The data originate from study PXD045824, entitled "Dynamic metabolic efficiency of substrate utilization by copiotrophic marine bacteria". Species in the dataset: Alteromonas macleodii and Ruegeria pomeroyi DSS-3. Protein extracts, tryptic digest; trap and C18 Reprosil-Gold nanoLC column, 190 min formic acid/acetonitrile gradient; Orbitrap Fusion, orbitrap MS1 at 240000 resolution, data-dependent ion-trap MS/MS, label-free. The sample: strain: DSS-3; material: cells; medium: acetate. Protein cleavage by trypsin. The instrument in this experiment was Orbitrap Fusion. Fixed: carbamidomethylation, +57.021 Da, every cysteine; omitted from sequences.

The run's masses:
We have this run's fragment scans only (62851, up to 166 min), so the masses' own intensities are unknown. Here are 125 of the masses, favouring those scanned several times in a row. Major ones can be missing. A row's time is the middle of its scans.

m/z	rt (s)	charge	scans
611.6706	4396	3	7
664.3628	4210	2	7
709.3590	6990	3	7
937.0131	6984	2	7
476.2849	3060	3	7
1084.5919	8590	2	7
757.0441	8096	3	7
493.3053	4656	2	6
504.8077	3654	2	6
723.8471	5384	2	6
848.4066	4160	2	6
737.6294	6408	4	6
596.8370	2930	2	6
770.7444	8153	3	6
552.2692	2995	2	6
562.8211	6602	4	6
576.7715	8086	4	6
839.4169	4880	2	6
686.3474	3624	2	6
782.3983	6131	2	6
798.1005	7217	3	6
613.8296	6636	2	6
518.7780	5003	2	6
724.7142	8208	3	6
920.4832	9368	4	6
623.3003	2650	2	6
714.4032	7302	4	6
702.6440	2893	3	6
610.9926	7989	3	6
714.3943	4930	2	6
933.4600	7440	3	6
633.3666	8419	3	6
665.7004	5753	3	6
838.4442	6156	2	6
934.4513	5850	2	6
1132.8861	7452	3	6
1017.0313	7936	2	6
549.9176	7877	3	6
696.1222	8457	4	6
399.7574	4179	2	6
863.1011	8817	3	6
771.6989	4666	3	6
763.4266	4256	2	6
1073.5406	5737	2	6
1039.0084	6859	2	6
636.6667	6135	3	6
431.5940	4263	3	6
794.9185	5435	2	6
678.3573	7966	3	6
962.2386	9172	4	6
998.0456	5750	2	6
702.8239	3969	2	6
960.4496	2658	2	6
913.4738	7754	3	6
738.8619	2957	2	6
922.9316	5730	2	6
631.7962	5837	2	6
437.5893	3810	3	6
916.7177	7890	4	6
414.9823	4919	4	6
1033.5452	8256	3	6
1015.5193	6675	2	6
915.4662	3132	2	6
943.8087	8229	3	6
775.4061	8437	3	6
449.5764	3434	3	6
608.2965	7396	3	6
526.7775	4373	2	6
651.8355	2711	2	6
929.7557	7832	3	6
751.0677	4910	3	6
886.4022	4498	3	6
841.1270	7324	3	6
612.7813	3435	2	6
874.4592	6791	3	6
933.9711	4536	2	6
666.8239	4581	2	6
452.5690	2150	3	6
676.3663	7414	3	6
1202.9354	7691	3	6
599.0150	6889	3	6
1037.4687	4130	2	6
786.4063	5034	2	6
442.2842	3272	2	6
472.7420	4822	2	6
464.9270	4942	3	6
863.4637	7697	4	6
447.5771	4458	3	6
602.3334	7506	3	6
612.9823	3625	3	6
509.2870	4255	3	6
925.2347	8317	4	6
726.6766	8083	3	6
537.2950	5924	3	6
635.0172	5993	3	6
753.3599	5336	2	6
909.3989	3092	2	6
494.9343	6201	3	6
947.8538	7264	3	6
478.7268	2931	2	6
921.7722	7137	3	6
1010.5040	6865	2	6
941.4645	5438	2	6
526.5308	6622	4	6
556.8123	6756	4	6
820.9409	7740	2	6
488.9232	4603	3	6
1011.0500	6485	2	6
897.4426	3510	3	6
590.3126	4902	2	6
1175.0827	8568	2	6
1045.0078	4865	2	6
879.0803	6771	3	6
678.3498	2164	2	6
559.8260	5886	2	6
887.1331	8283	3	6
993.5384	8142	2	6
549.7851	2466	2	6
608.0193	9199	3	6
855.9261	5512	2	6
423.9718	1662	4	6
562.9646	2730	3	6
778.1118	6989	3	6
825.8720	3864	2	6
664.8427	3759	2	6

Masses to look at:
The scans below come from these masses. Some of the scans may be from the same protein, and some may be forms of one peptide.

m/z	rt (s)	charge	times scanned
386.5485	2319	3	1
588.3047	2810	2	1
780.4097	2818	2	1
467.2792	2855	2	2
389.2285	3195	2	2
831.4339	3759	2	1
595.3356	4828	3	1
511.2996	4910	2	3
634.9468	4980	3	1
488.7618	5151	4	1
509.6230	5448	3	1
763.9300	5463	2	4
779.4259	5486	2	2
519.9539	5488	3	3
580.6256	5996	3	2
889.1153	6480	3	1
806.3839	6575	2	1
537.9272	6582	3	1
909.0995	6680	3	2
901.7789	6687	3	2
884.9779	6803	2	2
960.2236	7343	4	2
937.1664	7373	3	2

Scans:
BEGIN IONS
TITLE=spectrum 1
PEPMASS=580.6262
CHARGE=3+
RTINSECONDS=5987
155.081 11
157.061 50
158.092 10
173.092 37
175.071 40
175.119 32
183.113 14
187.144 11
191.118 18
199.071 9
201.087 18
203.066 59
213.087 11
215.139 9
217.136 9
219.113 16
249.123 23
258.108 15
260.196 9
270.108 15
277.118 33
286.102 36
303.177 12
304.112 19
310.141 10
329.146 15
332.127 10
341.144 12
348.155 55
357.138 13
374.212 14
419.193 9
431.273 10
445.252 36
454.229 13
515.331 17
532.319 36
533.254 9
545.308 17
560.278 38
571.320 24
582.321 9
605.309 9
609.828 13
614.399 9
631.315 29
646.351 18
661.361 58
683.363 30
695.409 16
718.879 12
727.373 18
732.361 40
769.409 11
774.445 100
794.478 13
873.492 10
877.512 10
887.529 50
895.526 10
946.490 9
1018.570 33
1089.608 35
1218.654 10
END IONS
Assignments: 431.273 = y3, 532.319 = y4, 661.361 = y5, 774.445 = y6, 887.529 = y7, 1018.570 = y8, 1089.608 = y9, 545.308 = y9^2, 1218.654 = y10, 609.828 = y10^2, 683.363 = y11^2, 718.879 = y12^2, 769.409 = y13^2, 203.066 = b2, 304.112 = b3, 286.102 = b3-H2O, 357.138 = b4-H2O, 175.071 = a2, 155.081 = int(TA-H2O), 173.092 = int(TA), 191.118 = int(AF-CO), 201.087 = int(EA), 219.113 = int(AF), 249.123 = int(FE-CO), 277.118 = int(FE), 332.127 = int(EAM), 348.155 = int(AFE), 419.193 = int(AFEA)
Putative peptide: SDTAFEAMILETQRK (prob. 99%)

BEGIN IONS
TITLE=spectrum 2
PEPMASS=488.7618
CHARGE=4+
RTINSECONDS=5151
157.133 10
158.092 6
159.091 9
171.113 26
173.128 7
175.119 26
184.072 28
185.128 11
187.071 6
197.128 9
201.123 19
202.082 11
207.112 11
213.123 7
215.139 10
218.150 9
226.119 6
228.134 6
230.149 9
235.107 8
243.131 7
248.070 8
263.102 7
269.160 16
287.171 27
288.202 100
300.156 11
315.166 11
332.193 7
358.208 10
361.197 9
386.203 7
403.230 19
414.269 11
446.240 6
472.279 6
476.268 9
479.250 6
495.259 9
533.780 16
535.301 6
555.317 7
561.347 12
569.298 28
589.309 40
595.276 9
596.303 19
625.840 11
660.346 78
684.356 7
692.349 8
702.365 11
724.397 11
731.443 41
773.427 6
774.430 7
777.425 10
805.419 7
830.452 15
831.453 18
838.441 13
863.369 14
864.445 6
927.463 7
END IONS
Assignments: 218.150 = y2, 332.193 = y3, 495.259 = y4, 596.303 = y5, 724.397 = y6, 838.441 = y7, 476.268 = y8^2, 533.780 = y9^2, 569.298 = y10^2, 625.840 = y11^2, 230.149 = b2, 472.279 = b4, 702.365 = b6, 201.123 = y2-NH3, 315.166 = y3-NH3, 213.123 = b2-NH3, 555.317 = b5-H2O, 684.356 = b6-H2O, 300.156 = int(LAD)
Putative peptide: TKLETELADLNKTYNAK (prob. 99%)
Likely interfering peptide: GSGLAWDLR/2 at m/z 487.76, with 175.119 = y1, 202.082 = b3, 288.202 = y2, 386.203 = b5, 403.230 = y3, 589.309 = y4, 660.346 = y5, 773.427 = y6, 830.452 = y7

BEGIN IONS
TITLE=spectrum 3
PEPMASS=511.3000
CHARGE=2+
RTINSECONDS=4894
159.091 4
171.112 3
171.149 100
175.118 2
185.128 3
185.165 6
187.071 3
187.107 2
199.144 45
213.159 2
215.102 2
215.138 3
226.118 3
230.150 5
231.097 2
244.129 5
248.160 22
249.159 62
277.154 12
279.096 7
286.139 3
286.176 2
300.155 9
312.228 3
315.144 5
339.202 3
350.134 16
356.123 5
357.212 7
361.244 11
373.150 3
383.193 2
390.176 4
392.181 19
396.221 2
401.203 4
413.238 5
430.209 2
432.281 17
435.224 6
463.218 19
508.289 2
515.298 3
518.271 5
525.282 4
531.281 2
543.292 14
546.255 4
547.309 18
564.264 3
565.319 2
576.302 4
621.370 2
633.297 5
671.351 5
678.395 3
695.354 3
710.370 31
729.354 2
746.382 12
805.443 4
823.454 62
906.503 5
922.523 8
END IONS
Assignments: 248.160 = y2, 361.244 = y3, 432.281 = y4, 547.309 = y5, 710.370 = y6, 823.454 = y7, 922.523 = y8, 199.144 = b2, 312.228 = b3, 230.150 = y2-H2O, 805.443 = y7-H2O, 171.149 = a2, 185.128 = int(AL), 185.165 = int(VL-CO), 187.071 = int(DA), 213.159 = int(VL), 215.138 = int(LT), 279.096 = int(YD), 286.176 = int(ALT), 300.155 = int(DAL), 350.134 = int(YDA), 392.181 = int(LYD), 401.203 = int(DALT), 463.218 = int(LYDA)
Putative peptide: VVLYDALTK (prob. 99%)
Likely interfering peptide: YILDKWQG/2 at m/z 511.77, with 277.154 = b2, 390.176 = y3, 518.271 = y4, 633.297 = y5, 746.382 = y6

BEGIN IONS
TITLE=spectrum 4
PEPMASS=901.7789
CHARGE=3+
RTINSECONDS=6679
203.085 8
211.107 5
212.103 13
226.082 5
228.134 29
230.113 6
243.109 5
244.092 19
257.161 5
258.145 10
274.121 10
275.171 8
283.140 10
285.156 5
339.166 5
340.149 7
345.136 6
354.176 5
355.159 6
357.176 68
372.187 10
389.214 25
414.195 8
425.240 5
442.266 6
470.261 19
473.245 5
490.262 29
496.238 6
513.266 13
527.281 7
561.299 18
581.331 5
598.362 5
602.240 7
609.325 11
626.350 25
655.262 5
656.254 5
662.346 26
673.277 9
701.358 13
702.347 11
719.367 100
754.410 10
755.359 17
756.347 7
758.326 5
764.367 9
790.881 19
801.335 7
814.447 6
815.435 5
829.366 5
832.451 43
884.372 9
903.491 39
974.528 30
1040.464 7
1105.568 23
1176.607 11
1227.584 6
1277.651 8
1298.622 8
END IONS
Assignments: 275.171 = y2, 389.214 = y3, 490.262 = y4, 561.299 = y5, 662.346 = y6, 719.367 = y7, 832.451 = y8, 903.491 = y9, 974.528 = y10, 1105.568 = y11, 1176.607 = y12, 1277.651 = y13, 228.134 = b2, 357.176 = b3, 470.261 = b4, 527.281 = b5, 626.350 = b6, 754.410 = b7, 1227.584 = b11, 1298.622 = b12, 257.161 = y2-H2O, 258.145 = y2-NH3, 372.187 = y3-NH3, 701.358 = y7-H2O, 702.347 = y7-NH3, 814.447 = y8-H2O, 211.107 = b2-NH3, 339.166 = b3-H2O, 340.149 = b3-NH3, 609.325 = b6-NH3, 442.266 = a4, 203.085 = int(AM), 212.103 = int(QT-H2O), 226.082 = int(NE-H2O), 230.113 = int(QT), 243.109 = int(NQ), 244.092 = int(NE), 274.121 = int(AMA), 285.156 = int(GVQ), 414.195 = int(NEIG)
Putative peptide: INEIGVQTDQEAQTAMAAIGTATNQK (prob. 99%)

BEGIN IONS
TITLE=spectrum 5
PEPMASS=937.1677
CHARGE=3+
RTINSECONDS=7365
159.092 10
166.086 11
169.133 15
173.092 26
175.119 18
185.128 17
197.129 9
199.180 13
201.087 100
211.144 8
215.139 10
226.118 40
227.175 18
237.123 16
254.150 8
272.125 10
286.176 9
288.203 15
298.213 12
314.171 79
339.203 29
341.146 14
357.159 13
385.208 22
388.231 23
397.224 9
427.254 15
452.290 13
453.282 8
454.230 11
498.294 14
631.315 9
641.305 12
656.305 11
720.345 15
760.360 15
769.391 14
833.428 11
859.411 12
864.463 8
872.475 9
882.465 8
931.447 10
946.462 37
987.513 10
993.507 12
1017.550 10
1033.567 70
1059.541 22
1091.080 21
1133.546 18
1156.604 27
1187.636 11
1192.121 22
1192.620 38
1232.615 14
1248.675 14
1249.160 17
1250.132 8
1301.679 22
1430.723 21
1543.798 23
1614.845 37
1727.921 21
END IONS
Assignments: 175.119 = y1, 388.231 = y4, 631.315 = y6, 760.360 = y7, 946.462 = y9, 1059.541 = y10, 1187.636 = y11, 1301.679 = y12, 1430.723 = y13, 1543.798 = y14, 1614.845 = y15, 1727.921 = y16, 864.463 = y16^2, 1033.567 = y19^2, 1091.080 = y20^2, 1156.604 = y21^2, 1192.121 = y22^2, 201.087 = b2, 314.171 = b3, 427.254 = b4, 498.294 = b5, 173.092 = a2, 286.176 = a3, 185.128 = int(LA), 199.180 = int(IL-CO), 226.118 = int(PQ), 227.175 = int(IL), 298.213 = int(ILA), 339.203 = int(PQI), 341.146 = int(DPQ), 452.290 = int(PQII), 454.230 = int(DPQI), 1192.620 = y22^2 13C
Putative peptide: AEILAMDPQIIALENKISVEQDAAAR (prob. 90%)

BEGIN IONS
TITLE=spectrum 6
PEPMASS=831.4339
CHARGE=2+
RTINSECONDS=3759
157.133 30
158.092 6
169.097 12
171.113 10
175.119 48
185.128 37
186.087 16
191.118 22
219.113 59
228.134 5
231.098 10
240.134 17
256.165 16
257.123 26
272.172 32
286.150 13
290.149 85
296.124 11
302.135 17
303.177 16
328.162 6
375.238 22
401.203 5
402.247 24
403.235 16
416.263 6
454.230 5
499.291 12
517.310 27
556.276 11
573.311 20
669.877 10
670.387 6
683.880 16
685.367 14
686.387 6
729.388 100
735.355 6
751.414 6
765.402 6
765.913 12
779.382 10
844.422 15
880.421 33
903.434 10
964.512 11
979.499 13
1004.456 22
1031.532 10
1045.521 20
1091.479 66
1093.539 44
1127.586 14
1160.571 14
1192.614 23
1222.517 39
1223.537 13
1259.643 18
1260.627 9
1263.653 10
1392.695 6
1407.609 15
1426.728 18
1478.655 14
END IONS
Assignments: 296.124 = y3, 903.434 = y8, 1031.532 = y9, 1160.571 = y10, 1259.643 = y11, 219.113 = b2, 290.149 = b3, 403.235 = b4, 683.880 = b12^2, 765.402 = b13^2, 1426.728 = y13-NH3, 191.118 = a2, 375.238 = a4, 256.165 = int(AAI)
Putative peptide: FAAIVEKHDKNLYGG (prob. 99%)
Likely interfering peptide: AVTEAVNVTNQAYQR/2 at m/z 832.43, with 171.113 = b2, 175.119 = y1, 303.177 = y2, 401.203 = b4, 779.382 = y6, 979.499 = y8, 1093.539 = y9, 1192.614 = y10, 1263.653 = y11, 1392.695 = y12

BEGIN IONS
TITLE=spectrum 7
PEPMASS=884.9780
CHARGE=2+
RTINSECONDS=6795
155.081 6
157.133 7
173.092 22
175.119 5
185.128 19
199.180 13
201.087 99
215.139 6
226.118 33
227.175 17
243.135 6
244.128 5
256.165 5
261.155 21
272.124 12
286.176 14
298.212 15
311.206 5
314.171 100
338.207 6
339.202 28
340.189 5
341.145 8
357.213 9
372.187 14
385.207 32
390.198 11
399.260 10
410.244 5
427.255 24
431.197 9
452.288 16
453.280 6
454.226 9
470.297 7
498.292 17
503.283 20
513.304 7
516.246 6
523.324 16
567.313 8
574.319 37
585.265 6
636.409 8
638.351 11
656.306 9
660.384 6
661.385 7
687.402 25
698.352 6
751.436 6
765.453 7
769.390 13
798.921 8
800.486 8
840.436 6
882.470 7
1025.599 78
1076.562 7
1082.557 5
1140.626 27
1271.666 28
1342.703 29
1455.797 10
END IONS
Against scan 5, this peptide measures about 1040.54 Da lighter. Recurring here: scan 5's b2, b3, b4 and b5. Shifted by that mass, divided by the ion's charge: that scan's y15 to 574.319 (y5 here), y19^2 to 513.304 (y9^2 here).
Assignments: 261.155 = y2, 390.198 = y3, 503.283 = y4, 574.319 = y5, 687.402 = y6, 800.486 = y7, 1025.599 = y9, 513.304 = y9^2, 1140.626 = y10, 1271.666 = y11, 1342.703 = y12, 1455.797 = y13, 201.087 = b2, 314.171 = b3, 427.255 = b4, 498.292 = b5, 1082.557 = b10, 244.128 = y2-NH3, 372.187 = y3-H2O, 173.092 = a2, 286.176 = a3, 399.260 = a4, 470.297 = a5, 157.133 = int(LA-CO), 185.128 = int(LA), 199.180 = int(IL-CO), 215.139 = int(EI-CO), 226.118 = int(PQ), 227.175 = int(IL), 243.135 = int(EI), 298.212 = int(ILA), 339.202 = int(PQI), 341.145 = int(DPQ), 431.197 = int(LAMD), 452.288 = int(PQII), 523.324 = int(PQIIA), 636.409 = int(PQIIAL)
Putative peptide: AEILAMDPQIIALENK (prob. 99%)

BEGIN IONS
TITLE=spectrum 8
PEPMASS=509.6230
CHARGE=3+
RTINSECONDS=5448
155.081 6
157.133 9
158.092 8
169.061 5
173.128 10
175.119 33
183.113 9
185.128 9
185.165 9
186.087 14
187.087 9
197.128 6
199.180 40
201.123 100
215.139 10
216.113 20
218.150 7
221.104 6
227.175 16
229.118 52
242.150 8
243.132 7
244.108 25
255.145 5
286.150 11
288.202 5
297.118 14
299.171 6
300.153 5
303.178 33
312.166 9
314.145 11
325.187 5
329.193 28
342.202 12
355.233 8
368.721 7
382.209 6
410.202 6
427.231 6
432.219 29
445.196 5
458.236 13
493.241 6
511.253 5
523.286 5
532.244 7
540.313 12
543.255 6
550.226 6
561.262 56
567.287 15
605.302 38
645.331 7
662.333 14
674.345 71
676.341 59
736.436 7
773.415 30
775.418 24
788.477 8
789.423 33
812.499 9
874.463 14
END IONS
Assignments: 175.119 = y1, 303.178 = y2, 432.219 = y3, 561.262 = y4, 674.345 = y5, 773.415 = y6, 874.463 = y7, 227.175 = b2, 355.233 = b3, 540.313 = b5, 158.092 = y1-NH3, 286.150 = y2-NH3, 543.255 = y4-H2O, 523.286 = b5-NH3, 736.436 = b7-H2O, 199.180 = a2, 299.171 = int(LQG), 314.145 = int(QGQ), 342.202 = int(VLE), 427.231 = int(LQGQ)
Putative peptide: LLQGQLTVLEEQR (prob. 99%)

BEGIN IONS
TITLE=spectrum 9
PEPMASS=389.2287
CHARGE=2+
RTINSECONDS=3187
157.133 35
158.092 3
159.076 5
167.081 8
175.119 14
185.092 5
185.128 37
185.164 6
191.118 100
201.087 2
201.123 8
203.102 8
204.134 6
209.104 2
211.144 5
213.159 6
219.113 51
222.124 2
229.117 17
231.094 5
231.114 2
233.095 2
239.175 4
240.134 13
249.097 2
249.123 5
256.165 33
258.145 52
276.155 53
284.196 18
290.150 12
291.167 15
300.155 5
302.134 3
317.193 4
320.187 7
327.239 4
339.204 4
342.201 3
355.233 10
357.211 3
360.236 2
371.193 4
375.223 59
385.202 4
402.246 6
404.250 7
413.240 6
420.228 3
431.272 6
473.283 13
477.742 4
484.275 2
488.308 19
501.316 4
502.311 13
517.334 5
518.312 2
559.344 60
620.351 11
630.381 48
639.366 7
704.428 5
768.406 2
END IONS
Against scan 6, this peptide measures about 884.41 Da lighter. The peaks in common include scan 6's b2 and b3. Shifted by that mass: that scan's y10 to 276.155 (y2 here), y11 to 375.223 (y3 here).
Assignments: 276.155 = y2, 375.223 = y3, 488.308 = y4, 559.344 = y5, 630.381 = y6, 219.113 = b2, 290.150 = b3, 258.145 = y2-H2O, 357.211 = y3-H2O, 191.118 = a2, 185.164 = int(IV-CO), 201.123 = int(VE-CO), 213.159 = int(IV), 229.117 = int(VE), 256.165 = int(AAI), 284.196 = int(AIV), 342.201 = int(IVE), 355.233 = int(AAIV), 413.240 = int(AIVE)
Putative peptide: FAAIVEK (prob. 99%)
Likely interfering peptide: AITEALDAEHAAGKR/4 at m/z 388.96, with 175.119 = y1, 185.128 = b2, 360.236 = y3, 431.272 = y4, 502.311 = y5, 639.366 = y6, 768.406 = y7

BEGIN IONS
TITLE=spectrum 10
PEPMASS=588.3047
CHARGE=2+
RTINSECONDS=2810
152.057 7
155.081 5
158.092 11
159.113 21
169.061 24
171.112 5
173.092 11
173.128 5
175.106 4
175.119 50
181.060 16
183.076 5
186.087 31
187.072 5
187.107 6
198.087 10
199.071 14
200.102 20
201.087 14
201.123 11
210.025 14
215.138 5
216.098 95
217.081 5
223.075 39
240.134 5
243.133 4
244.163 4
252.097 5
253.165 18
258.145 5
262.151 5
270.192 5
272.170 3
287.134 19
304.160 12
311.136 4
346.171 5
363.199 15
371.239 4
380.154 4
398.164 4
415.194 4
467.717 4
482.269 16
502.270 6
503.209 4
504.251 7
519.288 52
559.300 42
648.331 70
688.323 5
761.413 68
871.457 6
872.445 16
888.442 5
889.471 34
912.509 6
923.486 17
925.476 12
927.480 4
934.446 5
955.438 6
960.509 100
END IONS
Assignments: 175.119 = y1, 262.151 = y2, 363.199 = y3, 519.288 = y5, 648.331 = y6, 761.413 = y7, 889.471 = y8, 960.509 = y9, 216.098 = b2, 287.134 = b3, 415.194 = b4, 158.092 = y1-NH3, 346.171 = y3-NH3, 871.457 = y8-H2O, 872.445 = y8-NH3, 198.087 = b2-H2O, 199.071 = b2-NH3, 398.164 = b4-NH3, 169.061 = int(EG-H2O), 173.128 = int(VT-CO), 187.072 = int(EG), 200.102 = int(QA), 201.123 = int(VT), 215.138 = int(IE-CO), 240.134 = int(GVT-H2O), 243.133 = int(IE), 258.145 = int(GVT)
Putative peptide: SQAQIEGVTSR (prob. 99%)

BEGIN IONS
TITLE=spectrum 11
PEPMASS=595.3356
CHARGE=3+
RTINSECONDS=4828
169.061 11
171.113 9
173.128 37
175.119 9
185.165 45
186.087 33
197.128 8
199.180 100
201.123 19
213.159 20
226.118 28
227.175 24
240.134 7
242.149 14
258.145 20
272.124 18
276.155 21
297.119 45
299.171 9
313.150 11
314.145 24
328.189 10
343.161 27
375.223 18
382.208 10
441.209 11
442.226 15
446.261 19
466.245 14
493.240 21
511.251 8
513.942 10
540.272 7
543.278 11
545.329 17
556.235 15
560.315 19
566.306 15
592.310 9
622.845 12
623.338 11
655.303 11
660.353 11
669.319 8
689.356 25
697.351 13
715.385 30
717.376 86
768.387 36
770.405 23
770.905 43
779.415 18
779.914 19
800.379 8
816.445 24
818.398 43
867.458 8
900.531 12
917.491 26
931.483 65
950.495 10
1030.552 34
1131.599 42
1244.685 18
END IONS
Against scan 8, the neutral mass is about 257.14 Da heavier. The peaks in common include scan 8's b2. Moved by the same mass: scan 8's y2 to 560.315 (y4 here), y3 to 689.356 (y5 here), y4 to 818.398 (y6 here), y5 to 931.483 (y7 here), y6 to 1030.552 (y8 here).
Assignments: 276.155 = y2, 560.315 = y4, 689.356 = y5, 818.398 = y6, 931.483 = y7, 466.245 = y7^2, 1030.552 = y8, 1131.599 = y9, 566.306 = y9^2, 1244.685 = y10, 622.845 = y10^2, 715.385 = y12^2, 779.415 = y13^2, 227.175 = b2, 258.145 = y2-H2O, 770.405 = y13-H2O^2, 770.905 = y13-NH3^2, 199.180 = a2, 173.128 = int(TV-CO), 186.087 = int(QG), 201.123 = int(TV), 242.149 = int(LQ), 299.171 = int(LQG), 314.145 = int(QGQ), 779.914 = y13^2 13C
Putative peptide: LLQGQLTVLEEQREK (prob. 99%)
Likely interfering peptide: LVDPQSGAVTVGDVAVEK/3 at m/z 595.32, with 213.159 = b2, 328.189 = b3, 375.223 = y3, 446.261 = y4, 545.329 = y5, 660.353 = y6, 697.351 = b7, 717.376 = y7, 768.387 = b8, 816.445 = y8, 867.458 = b9, 917.491 = y9

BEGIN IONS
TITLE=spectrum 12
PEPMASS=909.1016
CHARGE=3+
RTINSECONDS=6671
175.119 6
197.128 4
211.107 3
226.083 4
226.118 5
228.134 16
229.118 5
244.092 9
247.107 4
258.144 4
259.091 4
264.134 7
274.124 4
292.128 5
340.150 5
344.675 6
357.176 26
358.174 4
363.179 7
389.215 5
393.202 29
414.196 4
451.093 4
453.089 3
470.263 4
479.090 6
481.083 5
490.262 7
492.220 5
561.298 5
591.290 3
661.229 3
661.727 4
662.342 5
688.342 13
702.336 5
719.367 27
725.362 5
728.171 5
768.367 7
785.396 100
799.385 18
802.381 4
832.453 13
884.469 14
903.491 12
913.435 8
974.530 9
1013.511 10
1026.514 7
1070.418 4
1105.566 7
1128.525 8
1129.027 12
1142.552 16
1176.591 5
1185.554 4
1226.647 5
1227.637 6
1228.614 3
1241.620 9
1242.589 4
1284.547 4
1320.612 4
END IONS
Relative to scan 4, the neutral mass is about 21.97 Da heavier. Recurring here: that scan's y5, y6, y7, y8, y9, y10, y11 and y12. Moved by the same mass: that scan's b12 to 1320.612.
Assignments: 389.215 = y3, 490.262 = y4, 561.298 = y5, 662.342 = y6, 719.367 = y7, 832.453 = y8, 903.491 = y9, 974.530 = y10, 1105.566 = y11, 1176.591 = y12, 1128.525 = y22^2, 228.134 = b2, 357.176 = b3, 470.263 = b4, 1320.612 = b12, 258.144 = y2-NH3, 702.336 = y7-NH3, 211.107 = b2-NH3, 340.150 = b3-NH3, 274.124 = int(AMA), 414.196 = int(NEIG), 1129.027 = y22^2 13C
Putative peptide: INEIGVQTDQEAQTAMAAIGTATNQK with a sodium ion in place of a proton (+21.982 Da) (unlocalised) (prob. 90%)

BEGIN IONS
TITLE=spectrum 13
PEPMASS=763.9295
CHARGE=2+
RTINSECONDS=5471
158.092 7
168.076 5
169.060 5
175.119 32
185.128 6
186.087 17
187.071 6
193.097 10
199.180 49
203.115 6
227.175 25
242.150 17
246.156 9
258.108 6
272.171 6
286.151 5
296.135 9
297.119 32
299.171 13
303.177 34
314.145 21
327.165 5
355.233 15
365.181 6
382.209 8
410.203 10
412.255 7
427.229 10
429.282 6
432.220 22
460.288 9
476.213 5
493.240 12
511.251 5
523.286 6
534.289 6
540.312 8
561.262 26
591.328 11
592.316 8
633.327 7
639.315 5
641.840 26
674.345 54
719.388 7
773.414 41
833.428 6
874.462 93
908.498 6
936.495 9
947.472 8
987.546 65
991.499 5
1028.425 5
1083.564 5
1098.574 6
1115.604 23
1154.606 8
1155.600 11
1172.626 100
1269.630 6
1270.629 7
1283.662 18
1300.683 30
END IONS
The same neutral mass as scan 8, in a different charge state and at about the same time. The peaks in common include that scan's b5, y1, y2, y3, y4, y5, y6 and y7.
Assignments: 175.119 = y1, 303.177 = y2, 432.220 = y3, 561.262 = y4, 674.345 = y5, 773.414 = y6, 874.462 = y7, 987.546 = y8, 1115.604 = y9, 1172.626 = y10, 1300.683 = y11, 227.175 = b2, 355.233 = b3, 412.255 = b4, 540.312 = b5, 158.092 = y1-NH3, 286.151 = y2-NH3, 1098.574 = y9-NH3, 1154.606 = y10-H2O, 1155.600 = y10-NH3, 1283.662 = y11-NH3, 641.840 = y11-H2O^2, 523.286 = b5-NH3, 199.180 = a2, 186.087 = int(QG), 242.150 = int(LQ), 258.108 = int(EQ), 299.171 = int(LQG), 314.145 = int(QGQ), 427.229 = int(LQGQ)
Putative peptide: LLQGQLTVLEEQR (prob. 99%)

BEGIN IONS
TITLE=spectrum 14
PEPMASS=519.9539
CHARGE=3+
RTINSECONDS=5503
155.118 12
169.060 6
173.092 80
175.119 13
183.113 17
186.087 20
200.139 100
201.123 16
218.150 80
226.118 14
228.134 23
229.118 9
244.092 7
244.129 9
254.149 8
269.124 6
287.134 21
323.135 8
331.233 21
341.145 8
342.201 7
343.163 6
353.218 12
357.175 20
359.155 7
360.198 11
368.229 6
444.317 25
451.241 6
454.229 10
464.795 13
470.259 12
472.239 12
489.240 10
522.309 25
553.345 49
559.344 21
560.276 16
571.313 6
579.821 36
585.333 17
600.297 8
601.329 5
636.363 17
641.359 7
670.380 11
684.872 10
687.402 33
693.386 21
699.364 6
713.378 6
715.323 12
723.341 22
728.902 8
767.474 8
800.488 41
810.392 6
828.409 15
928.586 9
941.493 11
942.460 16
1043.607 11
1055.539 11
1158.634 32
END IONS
Assignments: 218.150 = y2, 331.233 = y3, 444.317 = y4, 559.344 = y5, 687.402 = y6, 800.488 = y7, 928.586 = y8, 464.795 = y8^2, 1043.607 = y9, 522.309 = y9^2, 1158.634 = y10, 579.821 = y10^2, 636.363 = y11^2, 693.386 = y12^2, 728.902 = y13^2, 173.092 = b2, 287.134 = b3, 200.139 = y2-H2O, 201.123 = y2-NH3, 670.380 = y6-NH3, 571.313 = y10-NH3^2, 684.872 = y12-NH3^2, 269.124 = b3-H2O, 186.087 = int(AN), 228.134 = int(NI), 229.118 = int(ID), 244.092 = int(QD), 244.129 = int(DK), 342.201 = int(DLI), 343.163 = int(NID), 357.175 = int(LQD), 359.155 = int(DDK), 470.259 = int(LQDL), 472.239 = int(IDDK)
Putative peptide: TANIDDKLQDLIAK (prob. 99%)

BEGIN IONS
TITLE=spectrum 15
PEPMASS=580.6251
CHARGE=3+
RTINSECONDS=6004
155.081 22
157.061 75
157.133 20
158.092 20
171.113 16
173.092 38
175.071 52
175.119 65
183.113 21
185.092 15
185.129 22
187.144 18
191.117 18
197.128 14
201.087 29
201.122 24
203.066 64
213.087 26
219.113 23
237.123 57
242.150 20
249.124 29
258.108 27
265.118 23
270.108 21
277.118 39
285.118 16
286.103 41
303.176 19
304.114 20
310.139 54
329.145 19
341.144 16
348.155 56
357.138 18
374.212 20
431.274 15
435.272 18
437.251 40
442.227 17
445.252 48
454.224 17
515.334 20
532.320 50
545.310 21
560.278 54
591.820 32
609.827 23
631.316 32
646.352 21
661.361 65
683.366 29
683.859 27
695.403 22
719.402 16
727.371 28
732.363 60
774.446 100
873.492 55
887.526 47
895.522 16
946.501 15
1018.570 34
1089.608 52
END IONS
Same precursor as scan 1 and at about the same time. The peaks in common include that scan's y5, y6, y7, y8, y9, y9^2, y10^2 and y11^2.
Assignments: 431.274 = y3, 532.320 = y4, 661.361 = y5, 774.446 = y6, 887.526 = y7, 1018.570 = y8, 1089.608 = y9, 545.310 = y9^2, 609.827 = y10^2, 683.366 = y11^2, 203.066 = b2, 304.114 = b3, 286.103 = b3-H2O, 357.138 = b4-H2O, 175.071 = a2, 348.155 = int(AFE)
Putative peptide: SDTAFEAMILETQRK (prob. 99%)

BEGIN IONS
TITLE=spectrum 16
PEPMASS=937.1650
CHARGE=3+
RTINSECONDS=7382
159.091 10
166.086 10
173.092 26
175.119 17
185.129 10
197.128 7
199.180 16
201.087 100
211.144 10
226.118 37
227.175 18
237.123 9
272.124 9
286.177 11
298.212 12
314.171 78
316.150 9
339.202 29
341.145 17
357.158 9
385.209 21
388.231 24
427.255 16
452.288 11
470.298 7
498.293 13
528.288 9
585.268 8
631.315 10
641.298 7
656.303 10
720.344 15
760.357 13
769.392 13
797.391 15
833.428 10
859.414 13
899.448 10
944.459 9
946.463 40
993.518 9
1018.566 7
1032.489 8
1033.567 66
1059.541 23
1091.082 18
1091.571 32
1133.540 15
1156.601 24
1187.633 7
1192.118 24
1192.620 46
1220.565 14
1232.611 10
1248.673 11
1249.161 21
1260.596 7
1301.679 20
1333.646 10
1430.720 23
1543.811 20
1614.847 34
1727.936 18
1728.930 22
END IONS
Same precursor as scan 5 and at about the same time. The peaks in common include scan 5's y13, y14, y15, y16, y19^2, y20^2, y21^2 and y22^2.
Assignments: 175.119 = y1, 388.231 = y4, 631.315 = y6, 760.357 = y7, 946.463 = y9, 1059.541 = y10, 1187.633 = y11, 1301.679 = y12, 1430.720 = y13, 1543.811 = y14, 1614.847 = y15, 1727.936 = y16, 1033.567 = y19^2, 1091.082 = y20^2, 1156.601 = y21^2, 1192.118 = y22^2, 1248.673 = y23^2, 201.087 = b2, 314.171 = b3, 427.255 = b4, 498.293 = b5, 173.092 = a2, 286.177 = a3, 470.298 = a5, 185.129 = int(LA), 199.180 = int(IL-CO), 226.118 = int(PQ), 227.175 = int(IL), 298.212 = int(ILA), 316.150 = int(SVE), 339.202 = int(PQI), 341.145 = int(DPQ), 452.288 = int(PQII), 1192.620 = y22^2 13C, 1728.930 = y16 13C
Putative peptide: AEILAMDPQIIALENKISVEQDAAAR (prob. 99%)

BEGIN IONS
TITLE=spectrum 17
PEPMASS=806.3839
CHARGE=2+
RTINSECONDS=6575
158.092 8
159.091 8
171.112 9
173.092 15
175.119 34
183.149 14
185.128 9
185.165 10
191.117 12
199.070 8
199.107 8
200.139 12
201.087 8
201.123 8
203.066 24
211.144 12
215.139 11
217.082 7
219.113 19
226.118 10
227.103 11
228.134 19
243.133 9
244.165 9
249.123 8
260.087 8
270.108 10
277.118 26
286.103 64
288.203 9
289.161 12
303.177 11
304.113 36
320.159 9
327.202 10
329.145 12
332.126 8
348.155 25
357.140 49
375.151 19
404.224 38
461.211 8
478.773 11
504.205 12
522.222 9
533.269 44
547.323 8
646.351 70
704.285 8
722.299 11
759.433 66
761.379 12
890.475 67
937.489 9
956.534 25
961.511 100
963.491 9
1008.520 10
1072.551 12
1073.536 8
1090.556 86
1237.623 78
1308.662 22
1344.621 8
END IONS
Compared with scan 15, the neutral mass is about 128.10 Da lighter. Recurring here: that scan's b2 and b3. Moved by the same mass: scan 15's y3 to 303.177 (y2 here), y4 to 404.224 (y3 here), y5 to 533.269 (y4 here), y6 to 646.351 (y5 here), y7 to 759.433 (y6 here).
Assignments: 175.119 = y1, 303.177 = y2, 404.224 = y3, 533.269 = y4, 646.351 = y5, 759.433 = y6, 890.475 = y7, 961.511 = y8, 1090.556 = y9, 1237.623 = y10, 1308.662 = y11, 203.066 = b2, 304.113 = b3, 375.151 = b4, 522.222 = b5, 722.299 = b7, 158.092 = y1-NH3, 1072.551 = y9-H2O, 1073.536 = y9-NH3, 286.103 = b3-H2O, 357.140 = b4-H2O, 504.205 = b5-H2O, 704.285 = b7-H2O, 173.092 = int(TA), 191.117 = int(AF-CO), 199.070 = int(DT-H2O), 201.087 = int(EA), 215.139 = int(LE-CO), 217.082 = int(DT), 219.113 = int(AF), 243.133 = int(LE), 249.123 = int(FE-CO), 277.118 = int(FE), 320.159 = int(TAF), 332.126 = int(EAM), 348.155 = int(AFE)
Putative peptide: SDTAFEAMILETQR (prob. 99%)

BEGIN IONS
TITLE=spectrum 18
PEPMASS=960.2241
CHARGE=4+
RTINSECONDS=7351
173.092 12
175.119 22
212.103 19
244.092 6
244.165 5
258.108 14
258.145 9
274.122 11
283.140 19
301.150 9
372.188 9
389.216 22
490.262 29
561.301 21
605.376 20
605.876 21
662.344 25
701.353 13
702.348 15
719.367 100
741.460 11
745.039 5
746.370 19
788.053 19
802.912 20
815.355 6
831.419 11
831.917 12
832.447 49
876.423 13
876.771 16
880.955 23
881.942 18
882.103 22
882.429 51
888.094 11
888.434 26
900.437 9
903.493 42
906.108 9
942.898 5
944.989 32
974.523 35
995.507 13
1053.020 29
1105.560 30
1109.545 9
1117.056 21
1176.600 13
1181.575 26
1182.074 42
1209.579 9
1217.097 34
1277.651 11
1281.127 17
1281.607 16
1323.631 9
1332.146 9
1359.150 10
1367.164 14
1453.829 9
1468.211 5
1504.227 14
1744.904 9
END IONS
Relative to scan 4, the neutral mass is about 1134.55 Da heavier. The peaks in common include scan 4's y6, y7, y8, y9, y10, y11, y12 and y13.
Assignments: 389.216 = y3, 490.262 = y4, 561.301 = y5, 662.344 = y6, 719.367 = y7, 832.447 = y8, 903.493 = y9, 974.523 = y10, 1105.560 = y11, 1176.600 = y12, 1277.651 = y13, 173.092 = b2, 301.150 = b3, 746.370 = b13^2, 802.912 = b14^2, 831.419 = b15^2, 880.955 = b16^2, 944.989 = b17^2, 995.507 = b18^2, 1053.020 = b19^2, 702.348 = b19^3, 1117.056 = b20^2, 745.039 = b20^3, 1181.575 = b21^2, 788.053 = b21^3, 1217.097 = b22^2, 1281.127 = b23^2, 888.094 = b24^3, 1367.164 = b25^2, 1468.211 = b27^2, 258.145 = y2-NH3, 372.188 = y3-NH3, 701.353 = y7-H2O, 283.140 = b3-H2O, 244.092 = int(QD), 258.108 = int(QE), 274.122 = int(AMA), 831.917 = b15^2 13C, 888.434 = b24^3 13C, 1182.074 = b21^2 13C
Putative peptide: TAQQQDVAHRINEIGVQTDQEAQTAMAAIGTATNQK (prob. 99%)

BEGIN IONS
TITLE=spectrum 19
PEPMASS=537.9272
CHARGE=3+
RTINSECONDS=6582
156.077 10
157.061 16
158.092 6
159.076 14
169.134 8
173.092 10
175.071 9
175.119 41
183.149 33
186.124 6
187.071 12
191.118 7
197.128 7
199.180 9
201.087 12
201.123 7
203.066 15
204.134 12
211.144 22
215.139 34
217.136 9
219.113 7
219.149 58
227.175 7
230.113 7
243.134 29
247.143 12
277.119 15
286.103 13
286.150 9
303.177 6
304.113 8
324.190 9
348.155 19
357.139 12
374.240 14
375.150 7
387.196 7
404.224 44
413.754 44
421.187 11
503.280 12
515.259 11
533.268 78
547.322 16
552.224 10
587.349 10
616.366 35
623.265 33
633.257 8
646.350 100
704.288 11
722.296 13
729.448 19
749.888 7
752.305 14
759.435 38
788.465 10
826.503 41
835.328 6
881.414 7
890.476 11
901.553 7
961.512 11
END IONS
The same neutral mass as scan 17, in a different charge state and at about the same time. Recurring here: scan 17's y1, y2, y3, y4, y5, y6, y7 and y8.
Assignments: 175.119 = y1, 303.177 = y2, 404.224 = y3, 533.268 = y4, 646.350 = y5, 759.435 = y6, 890.476 = y7, 961.512 = y8, 203.066 = b2, 304.113 = b3, 375.150 = b4, 722.296 = b7, 158.092 = y1-NH3, 286.150 = y2-NH3, 387.196 = y3-NH3, 515.259 = y4-H2O, 286.103 = b3-H2O, 357.139 = b4-H2O, 633.257 = b6-H2O, 704.288 = b7-H2O, 835.328 = b8-H2O, 175.071 = a2, 173.092 = int(TA), 191.118 = int(AF-CO), 199.180 = int(IL-CO), 201.087 = int(EA), 215.139 = int(LE-CO), 219.113 = int(AF), 227.175 = int(IL), 230.113 = int(TQ), 243.134 = int(LE), 277.119 = int(FE), 348.155 = int(AFE)
Putative peptide: SDTAFEAMILETQR (prob. 99%)

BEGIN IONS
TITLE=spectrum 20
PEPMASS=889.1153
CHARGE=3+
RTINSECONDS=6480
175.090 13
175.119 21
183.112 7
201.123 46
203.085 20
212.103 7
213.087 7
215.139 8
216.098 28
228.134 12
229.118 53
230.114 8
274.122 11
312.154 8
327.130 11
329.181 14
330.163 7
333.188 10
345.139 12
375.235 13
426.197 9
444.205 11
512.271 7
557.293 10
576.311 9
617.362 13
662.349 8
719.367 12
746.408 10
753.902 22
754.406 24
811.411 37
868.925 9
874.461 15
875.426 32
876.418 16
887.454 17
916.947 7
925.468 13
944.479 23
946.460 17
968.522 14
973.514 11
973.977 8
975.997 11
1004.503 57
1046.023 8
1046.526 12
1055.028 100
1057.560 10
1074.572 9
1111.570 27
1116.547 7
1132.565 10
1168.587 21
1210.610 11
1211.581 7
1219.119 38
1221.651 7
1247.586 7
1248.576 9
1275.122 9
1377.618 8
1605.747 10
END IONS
Assignments: 175.119 = y1, 375.235 = y3, 617.362 = y5, 746.408 = y6, 874.461 = y7, 1074.572 = y9, 1221.651 = y10, 753.902 = y12^2, 811.411 = y13^2, 868.925 = y14^2, 925.468 = y15^2, 975.997 = y16^2, 1004.503 = y17^2, 1055.028 = y18^2, 1111.570 = y19^2, 1168.587 = y20^2, 1219.119 = y21^2, 229.118 = b2, 330.163 = b3, 444.205 = b4, 557.293 = b5, 1057.560 = y9-NH3, 916.947 = y15-NH3^2, 1046.023 = y18-H2O^2, 1046.526 = y18-NH3^2, 1210.610 = y21-NH3^2, 1275.122 = y22-NH3^2, 312.154 = b3-H2O, 426.197 = b4-H2O, 201.123 = a2, 215.139 = int(LT), 216.098 = int(TN), 228.134 = int(NL), 327.130 = int(ETN-H2O), 329.181 = int(TNL), 345.139 = int(ETN), 754.406 = y12^2 13C
Putative peptide: VETNLTGTLDDREFTVQELETVR (prob. 99%)
Likely interfering peptide: MAASAADVINLDLEDSVAPSDKDSAR/3 at m/z 887.76, with 203.085 = b2, 274.122 = b3, 333.188 = y3, 576.311 = y5, 875.426 = y8, 946.460 = y9, 1132.565 = y11, 1247.586 = y12

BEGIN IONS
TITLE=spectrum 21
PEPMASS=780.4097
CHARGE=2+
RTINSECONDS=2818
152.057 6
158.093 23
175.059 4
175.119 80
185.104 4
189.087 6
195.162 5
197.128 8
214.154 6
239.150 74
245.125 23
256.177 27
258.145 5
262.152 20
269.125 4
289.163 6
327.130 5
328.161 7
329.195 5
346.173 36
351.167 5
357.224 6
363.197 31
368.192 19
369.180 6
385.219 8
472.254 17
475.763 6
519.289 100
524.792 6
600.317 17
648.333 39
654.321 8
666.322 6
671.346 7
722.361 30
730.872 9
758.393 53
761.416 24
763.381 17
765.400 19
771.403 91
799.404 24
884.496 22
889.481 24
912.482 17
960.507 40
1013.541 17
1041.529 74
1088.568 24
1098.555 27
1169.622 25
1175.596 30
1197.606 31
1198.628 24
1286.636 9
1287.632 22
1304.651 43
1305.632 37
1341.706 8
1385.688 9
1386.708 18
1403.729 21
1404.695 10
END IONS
Against scan 10, the neutral mass is about 384.21 Da heavier. The peaks in common include that scan's y1, y2, y3, y5, y6, y7, y8 and y9. Shifted by that mass: scan 10's b2 to 600.317 (b5 here), b3 to 671.346 (b6 here), b4 to 799.404 (b7 here).
Assignments: 175.119 = y1, 262.152 = y2, 363.197 = y3, 519.289 = y5, 648.333 = y6, 761.416 = y7, 889.481 = y8, 960.507 = y9, 1088.568 = y10, 1175.596 = y11, 1304.651 = y12, 730.872 = y13^2, 256.177 = b2, 385.219 = b3, 472.254 = b4, 600.317 = b5, 671.346 = b6, 799.404 = b7, 912.482 = b8, 1041.529 = b9, 1098.555 = b10, 1197.606 = b11, 1385.688 = b13, 158.093 = y1-NH3, 245.125 = y2-NH3, 346.173 = y3-NH3, 1286.636 = y12-H2O, 1287.632 = y12-NH3, 722.361 = y13-NH3^2, 239.150 = b2-NH3, 368.192 = b3-NH3, 654.321 = b6-NH3, 357.224 = a3, 884.496 = a8, 1013.541 = a9, 1169.622 = a11, 771.403 = prec-H2O^2, 189.087 = int(TS), 258.145 = int(GVT), 328.161 = int(QAQ)
Putative peptide: VRESQAQIEGVTSR (prob. 99%)

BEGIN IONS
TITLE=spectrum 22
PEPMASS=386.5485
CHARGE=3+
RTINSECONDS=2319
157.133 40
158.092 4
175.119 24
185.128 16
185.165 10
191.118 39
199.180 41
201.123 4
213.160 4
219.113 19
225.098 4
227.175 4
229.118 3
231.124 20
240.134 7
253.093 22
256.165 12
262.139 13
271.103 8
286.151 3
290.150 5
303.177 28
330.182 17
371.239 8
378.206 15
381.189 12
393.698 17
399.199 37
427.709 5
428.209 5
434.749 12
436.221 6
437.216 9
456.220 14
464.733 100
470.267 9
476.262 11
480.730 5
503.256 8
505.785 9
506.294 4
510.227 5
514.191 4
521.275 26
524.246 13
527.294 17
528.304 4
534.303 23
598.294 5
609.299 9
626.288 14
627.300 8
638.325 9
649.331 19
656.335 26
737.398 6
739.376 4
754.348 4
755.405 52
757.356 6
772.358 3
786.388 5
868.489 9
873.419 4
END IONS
Compared with scan 9, the neutral mass is about 380.18 Da heavier. Shared peaks include scan 9's b2 and b3. Moved by the same mass: scan 9's y2 to 656.335 (y5 here), y3 to 755.405 (y6 here), y4 to 868.489 (y7 here).
Assignments: 262.139 = y2, 399.199 = y3, 527.294 = y4, 656.335 = y5, 755.405 = y6, 378.206 = y6^2, 868.489 = y7, 434.749 = y7^2, 470.267 = y8^2, 505.785 = y9^2, 219.113 = b2, 290.150 = b3, 381.189 = y3-H2O, 638.325 = y5-H2O, 737.398 = y6-H2O, 191.118 = a2, 256.165 = int(AAI)
Putative peptide: FAAIVEKHDK (prob. 99%)
Likely interfering peptide: LSSSHDYPVR/3 at m/z 387.53, with 175.119 = y1, 201.123 = b2, 371.239 = y3, 534.303 = y4, 649.331 = y5, 786.388 = y6, 873.419 = y7

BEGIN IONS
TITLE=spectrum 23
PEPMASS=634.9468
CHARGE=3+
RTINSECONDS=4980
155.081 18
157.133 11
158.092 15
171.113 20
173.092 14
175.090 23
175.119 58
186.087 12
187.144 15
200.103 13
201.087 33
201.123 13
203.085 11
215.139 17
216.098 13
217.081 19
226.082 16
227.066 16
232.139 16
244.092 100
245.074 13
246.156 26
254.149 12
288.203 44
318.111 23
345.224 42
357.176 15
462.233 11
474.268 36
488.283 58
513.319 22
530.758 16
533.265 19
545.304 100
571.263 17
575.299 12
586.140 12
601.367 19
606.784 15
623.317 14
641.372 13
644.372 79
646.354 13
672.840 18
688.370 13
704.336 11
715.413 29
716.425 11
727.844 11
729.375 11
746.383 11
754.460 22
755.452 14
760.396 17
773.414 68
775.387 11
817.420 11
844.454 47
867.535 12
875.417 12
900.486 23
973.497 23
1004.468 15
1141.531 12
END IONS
Assignments: 175.119 = y1, 246.156 = y2, 760.396 = y6, 875.417 = y7, 1004.468 = y8, 1141.531 = y9, 571.263 = y9^2, 606.784 = y10^2, 727.844 = y12^2, 203.085 = b2, 318.111 = b3, 158.092 = y1-NH3, 175.090 = a2
Putative peptide: MADMLEAHEDHMVFAR (prob. 99%)
Likely interfering peptide: DQIKNFGQEAEVAEIGR/3 at m/z 635.32, with 232.139 = y2, 244.092 = b2, 345.224 = y3, 357.176 = b3, 474.268 = y4, 545.304 = y5, 644.372 = y6, 746.383 = b6, 773.414 = y7, 844.454 = y8, 973.497 = y9

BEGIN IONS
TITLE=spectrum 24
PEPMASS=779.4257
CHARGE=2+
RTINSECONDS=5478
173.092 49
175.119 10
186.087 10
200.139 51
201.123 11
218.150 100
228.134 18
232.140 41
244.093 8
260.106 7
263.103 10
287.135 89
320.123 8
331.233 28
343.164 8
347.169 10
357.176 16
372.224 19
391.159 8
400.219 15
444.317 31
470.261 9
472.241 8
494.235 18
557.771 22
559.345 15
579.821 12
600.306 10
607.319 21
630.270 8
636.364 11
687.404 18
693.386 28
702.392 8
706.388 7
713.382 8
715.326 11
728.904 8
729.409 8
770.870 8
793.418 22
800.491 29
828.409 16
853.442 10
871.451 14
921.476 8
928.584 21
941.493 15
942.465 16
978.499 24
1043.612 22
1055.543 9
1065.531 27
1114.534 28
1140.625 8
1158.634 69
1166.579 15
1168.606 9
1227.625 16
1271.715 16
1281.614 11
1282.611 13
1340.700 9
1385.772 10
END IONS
Same neutral mass as scan 14, in a different charge state and at about the same time. Shared peaks include that scan's y7, y8, y9, y10, y10^2, y11^2, y12^2 and y13^2.
Assignments: 218.150 = y2, 331.233 = y3, 444.317 = y4, 559.345 = y5, 687.404 = y6, 800.491 = y7, 928.584 = y8, 1043.612 = y9, 1158.634 = y10, 579.821 = y10^2, 1271.715 = y11, 636.364 = y11^2, 1385.772 = y12, 693.386 = y12^2, 728.904 = y13^2, 173.092 = b2, 287.135 = b3, 400.219 = b4, 630.270 = b6, 871.451 = b8, 1114.534 = b10, 557.771 = b10^2, 1227.625 = b11, 1340.700 = b12, 200.139 = y2-H2O, 201.123 = y2-NH3, 1140.625 = y10-H2O, 853.442 = b8-H2O, 372.224 = a4, 186.087 = int(AN), 228.134 = int(NI), 244.093 = int(QD), 357.176 = int(LQD), 470.261 = int(LQDL), 472.241 = int(IDDK), 729.409 = y13^2 13C
Putative peptide: TANIDDKLQDLIAK (prob. 99%)
Likely interfering peptide: AGFDTSGQSVLFDGR/2 at m/z 778.87, with 175.119 = y1, 232.140 = y2, 347.169 = y3, 391.159 = b4, 494.235 = y4, 607.319 = y5, 706.388 = y6, 793.418 = y7, 921.476 = y8, 978.499 = y9, 1065.531 = y10, 1166.579 = y11, 1281.614 = y12

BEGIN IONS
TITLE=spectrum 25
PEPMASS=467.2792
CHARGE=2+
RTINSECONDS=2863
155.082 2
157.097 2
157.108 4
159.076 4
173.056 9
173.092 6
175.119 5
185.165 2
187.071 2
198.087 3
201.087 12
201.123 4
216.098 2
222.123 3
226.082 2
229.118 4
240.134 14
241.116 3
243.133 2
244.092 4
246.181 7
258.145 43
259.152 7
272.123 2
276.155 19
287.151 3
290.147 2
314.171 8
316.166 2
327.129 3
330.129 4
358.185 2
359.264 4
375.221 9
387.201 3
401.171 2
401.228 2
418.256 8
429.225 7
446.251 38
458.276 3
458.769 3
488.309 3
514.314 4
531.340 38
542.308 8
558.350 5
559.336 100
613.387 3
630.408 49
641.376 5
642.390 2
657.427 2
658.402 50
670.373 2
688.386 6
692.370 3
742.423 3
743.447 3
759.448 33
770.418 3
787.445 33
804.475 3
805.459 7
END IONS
Compared with scan 9, the neutral mass is about 156.10 Da heavier. The peaks in common include that scan's y2 and y4. Shifted by that mass: that scan's b3 to 446.251 (b4 here).
Assignments: 276.155 = y2, 488.309 = y4, 446.251 = b4, 559.336 = b5, 658.402 = b6, 787.445 = b7, 258.145 = y2-H2O, 287.151 = b2-NH3, 358.185 = b3-NH3, 429.225 = b4-NH3, 542.308 = b5-NH3, 641.376 = b6-NH3, 770.418 = b7-NH3, 418.256 = a4, 531.340 = a5, 630.408 = a6, 759.448 = a7, 458.276 = prec-H2O^2, 458.769 = prec-NH3^2, 201.123 = int(VE-CO), 229.118 = int(VE), 290.147 = int(FAA)
Putative peptide: RFAAIVEK (prob. 99%)

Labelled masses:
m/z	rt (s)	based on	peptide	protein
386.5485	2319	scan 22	FAAIVEKHDK	Uncharacterized protein (Q5LN87)
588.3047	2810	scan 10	SQAQIEGVTSR	Uncharacterized protein (Q5LN87)
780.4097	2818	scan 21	VRESQAQIEGVTSR	Uncharacterized protein (Q5LN87)
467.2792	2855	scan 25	RFAAIVEK	Uncharacterized protein (Q5LN87)
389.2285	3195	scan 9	FAAIVEK	Uncharacterized protein (Q5LN87)
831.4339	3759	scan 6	FAAIVEKHDKNLYGG	Uncharacterized protein (Q5LN87)
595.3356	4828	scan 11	LLQGQLTVLEEQREK	Uncharacterized protein (Q5LN87)
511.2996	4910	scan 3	VVLYDALTK	Uncharacterized protein (Q5LN87)
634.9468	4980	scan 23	MADMLEAHEDHMVFAR	Uncharacterized protein (Q5LN87)
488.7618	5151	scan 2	TKLETELADLNKTYNAK	Uncharacterized protein (Q5LN87)
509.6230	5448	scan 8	LLQGQLTVLEEQR	Uncharacterized protein (Q5LN87)
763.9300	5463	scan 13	LLQGQLTVLEEQR	Uncharacterized protein (Q5LN87)
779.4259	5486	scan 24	TANIDDKLQDLIAK	Uncharacterized protein (Q5LN87)
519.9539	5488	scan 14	TANIDDKLQDLIAK	Uncharacterized protein (Q5LN87)
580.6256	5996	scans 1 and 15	SDTAFEAMILETQRK	Uncharacterized protein (Q5LN87)
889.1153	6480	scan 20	VETNLTGTLDDREFTVQELETVR	Uncharacterized protein (Q5LN87)
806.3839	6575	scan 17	SDTAFEAMILETQR	Uncharacterized protein (Q5LN87)
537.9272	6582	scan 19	SDTAFEAMILETQR	Uncharacterized protein (Q5LN87)
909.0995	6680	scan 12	INEIGVQTDQEAQTAMAAIGTATNQK and a sodium ion in place of a proton (+21.982 Da), position not fixed by the fragments	Uncharacterized protein (Q5LN87)
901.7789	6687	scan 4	INEIGVQTDQEAQTAMAAIGTATNQK	Uncharacterized protein (Q5LN87)
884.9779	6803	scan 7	AEILAMDPQIIALENK	Uncharacterized protein (Q5LN87)
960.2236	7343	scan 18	TAQQQDVAHRINEIGVQTDQEAQTAMAAIGTATNQK	Uncharacterized protein (Q5LN87)
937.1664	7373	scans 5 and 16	AEILAMDPQIIALENKISVEQDAAAR	Uncharacterized protein (Q5LN87)

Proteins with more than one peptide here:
- Scans 1, 2, 3, 4, 5, 6, 7, 8, 9, 10, 11, 12, 13, 14, 15, 16, 17, 18, 19, 20, 21, 22, 23, 24 and 25: 19 peptides of Uncharacterized protein (SPO3325, Q5LN87). These scans cover residues 2-30, 115-128, 135-215, 265-273, 277-328 and 344-359 of its 359 residues.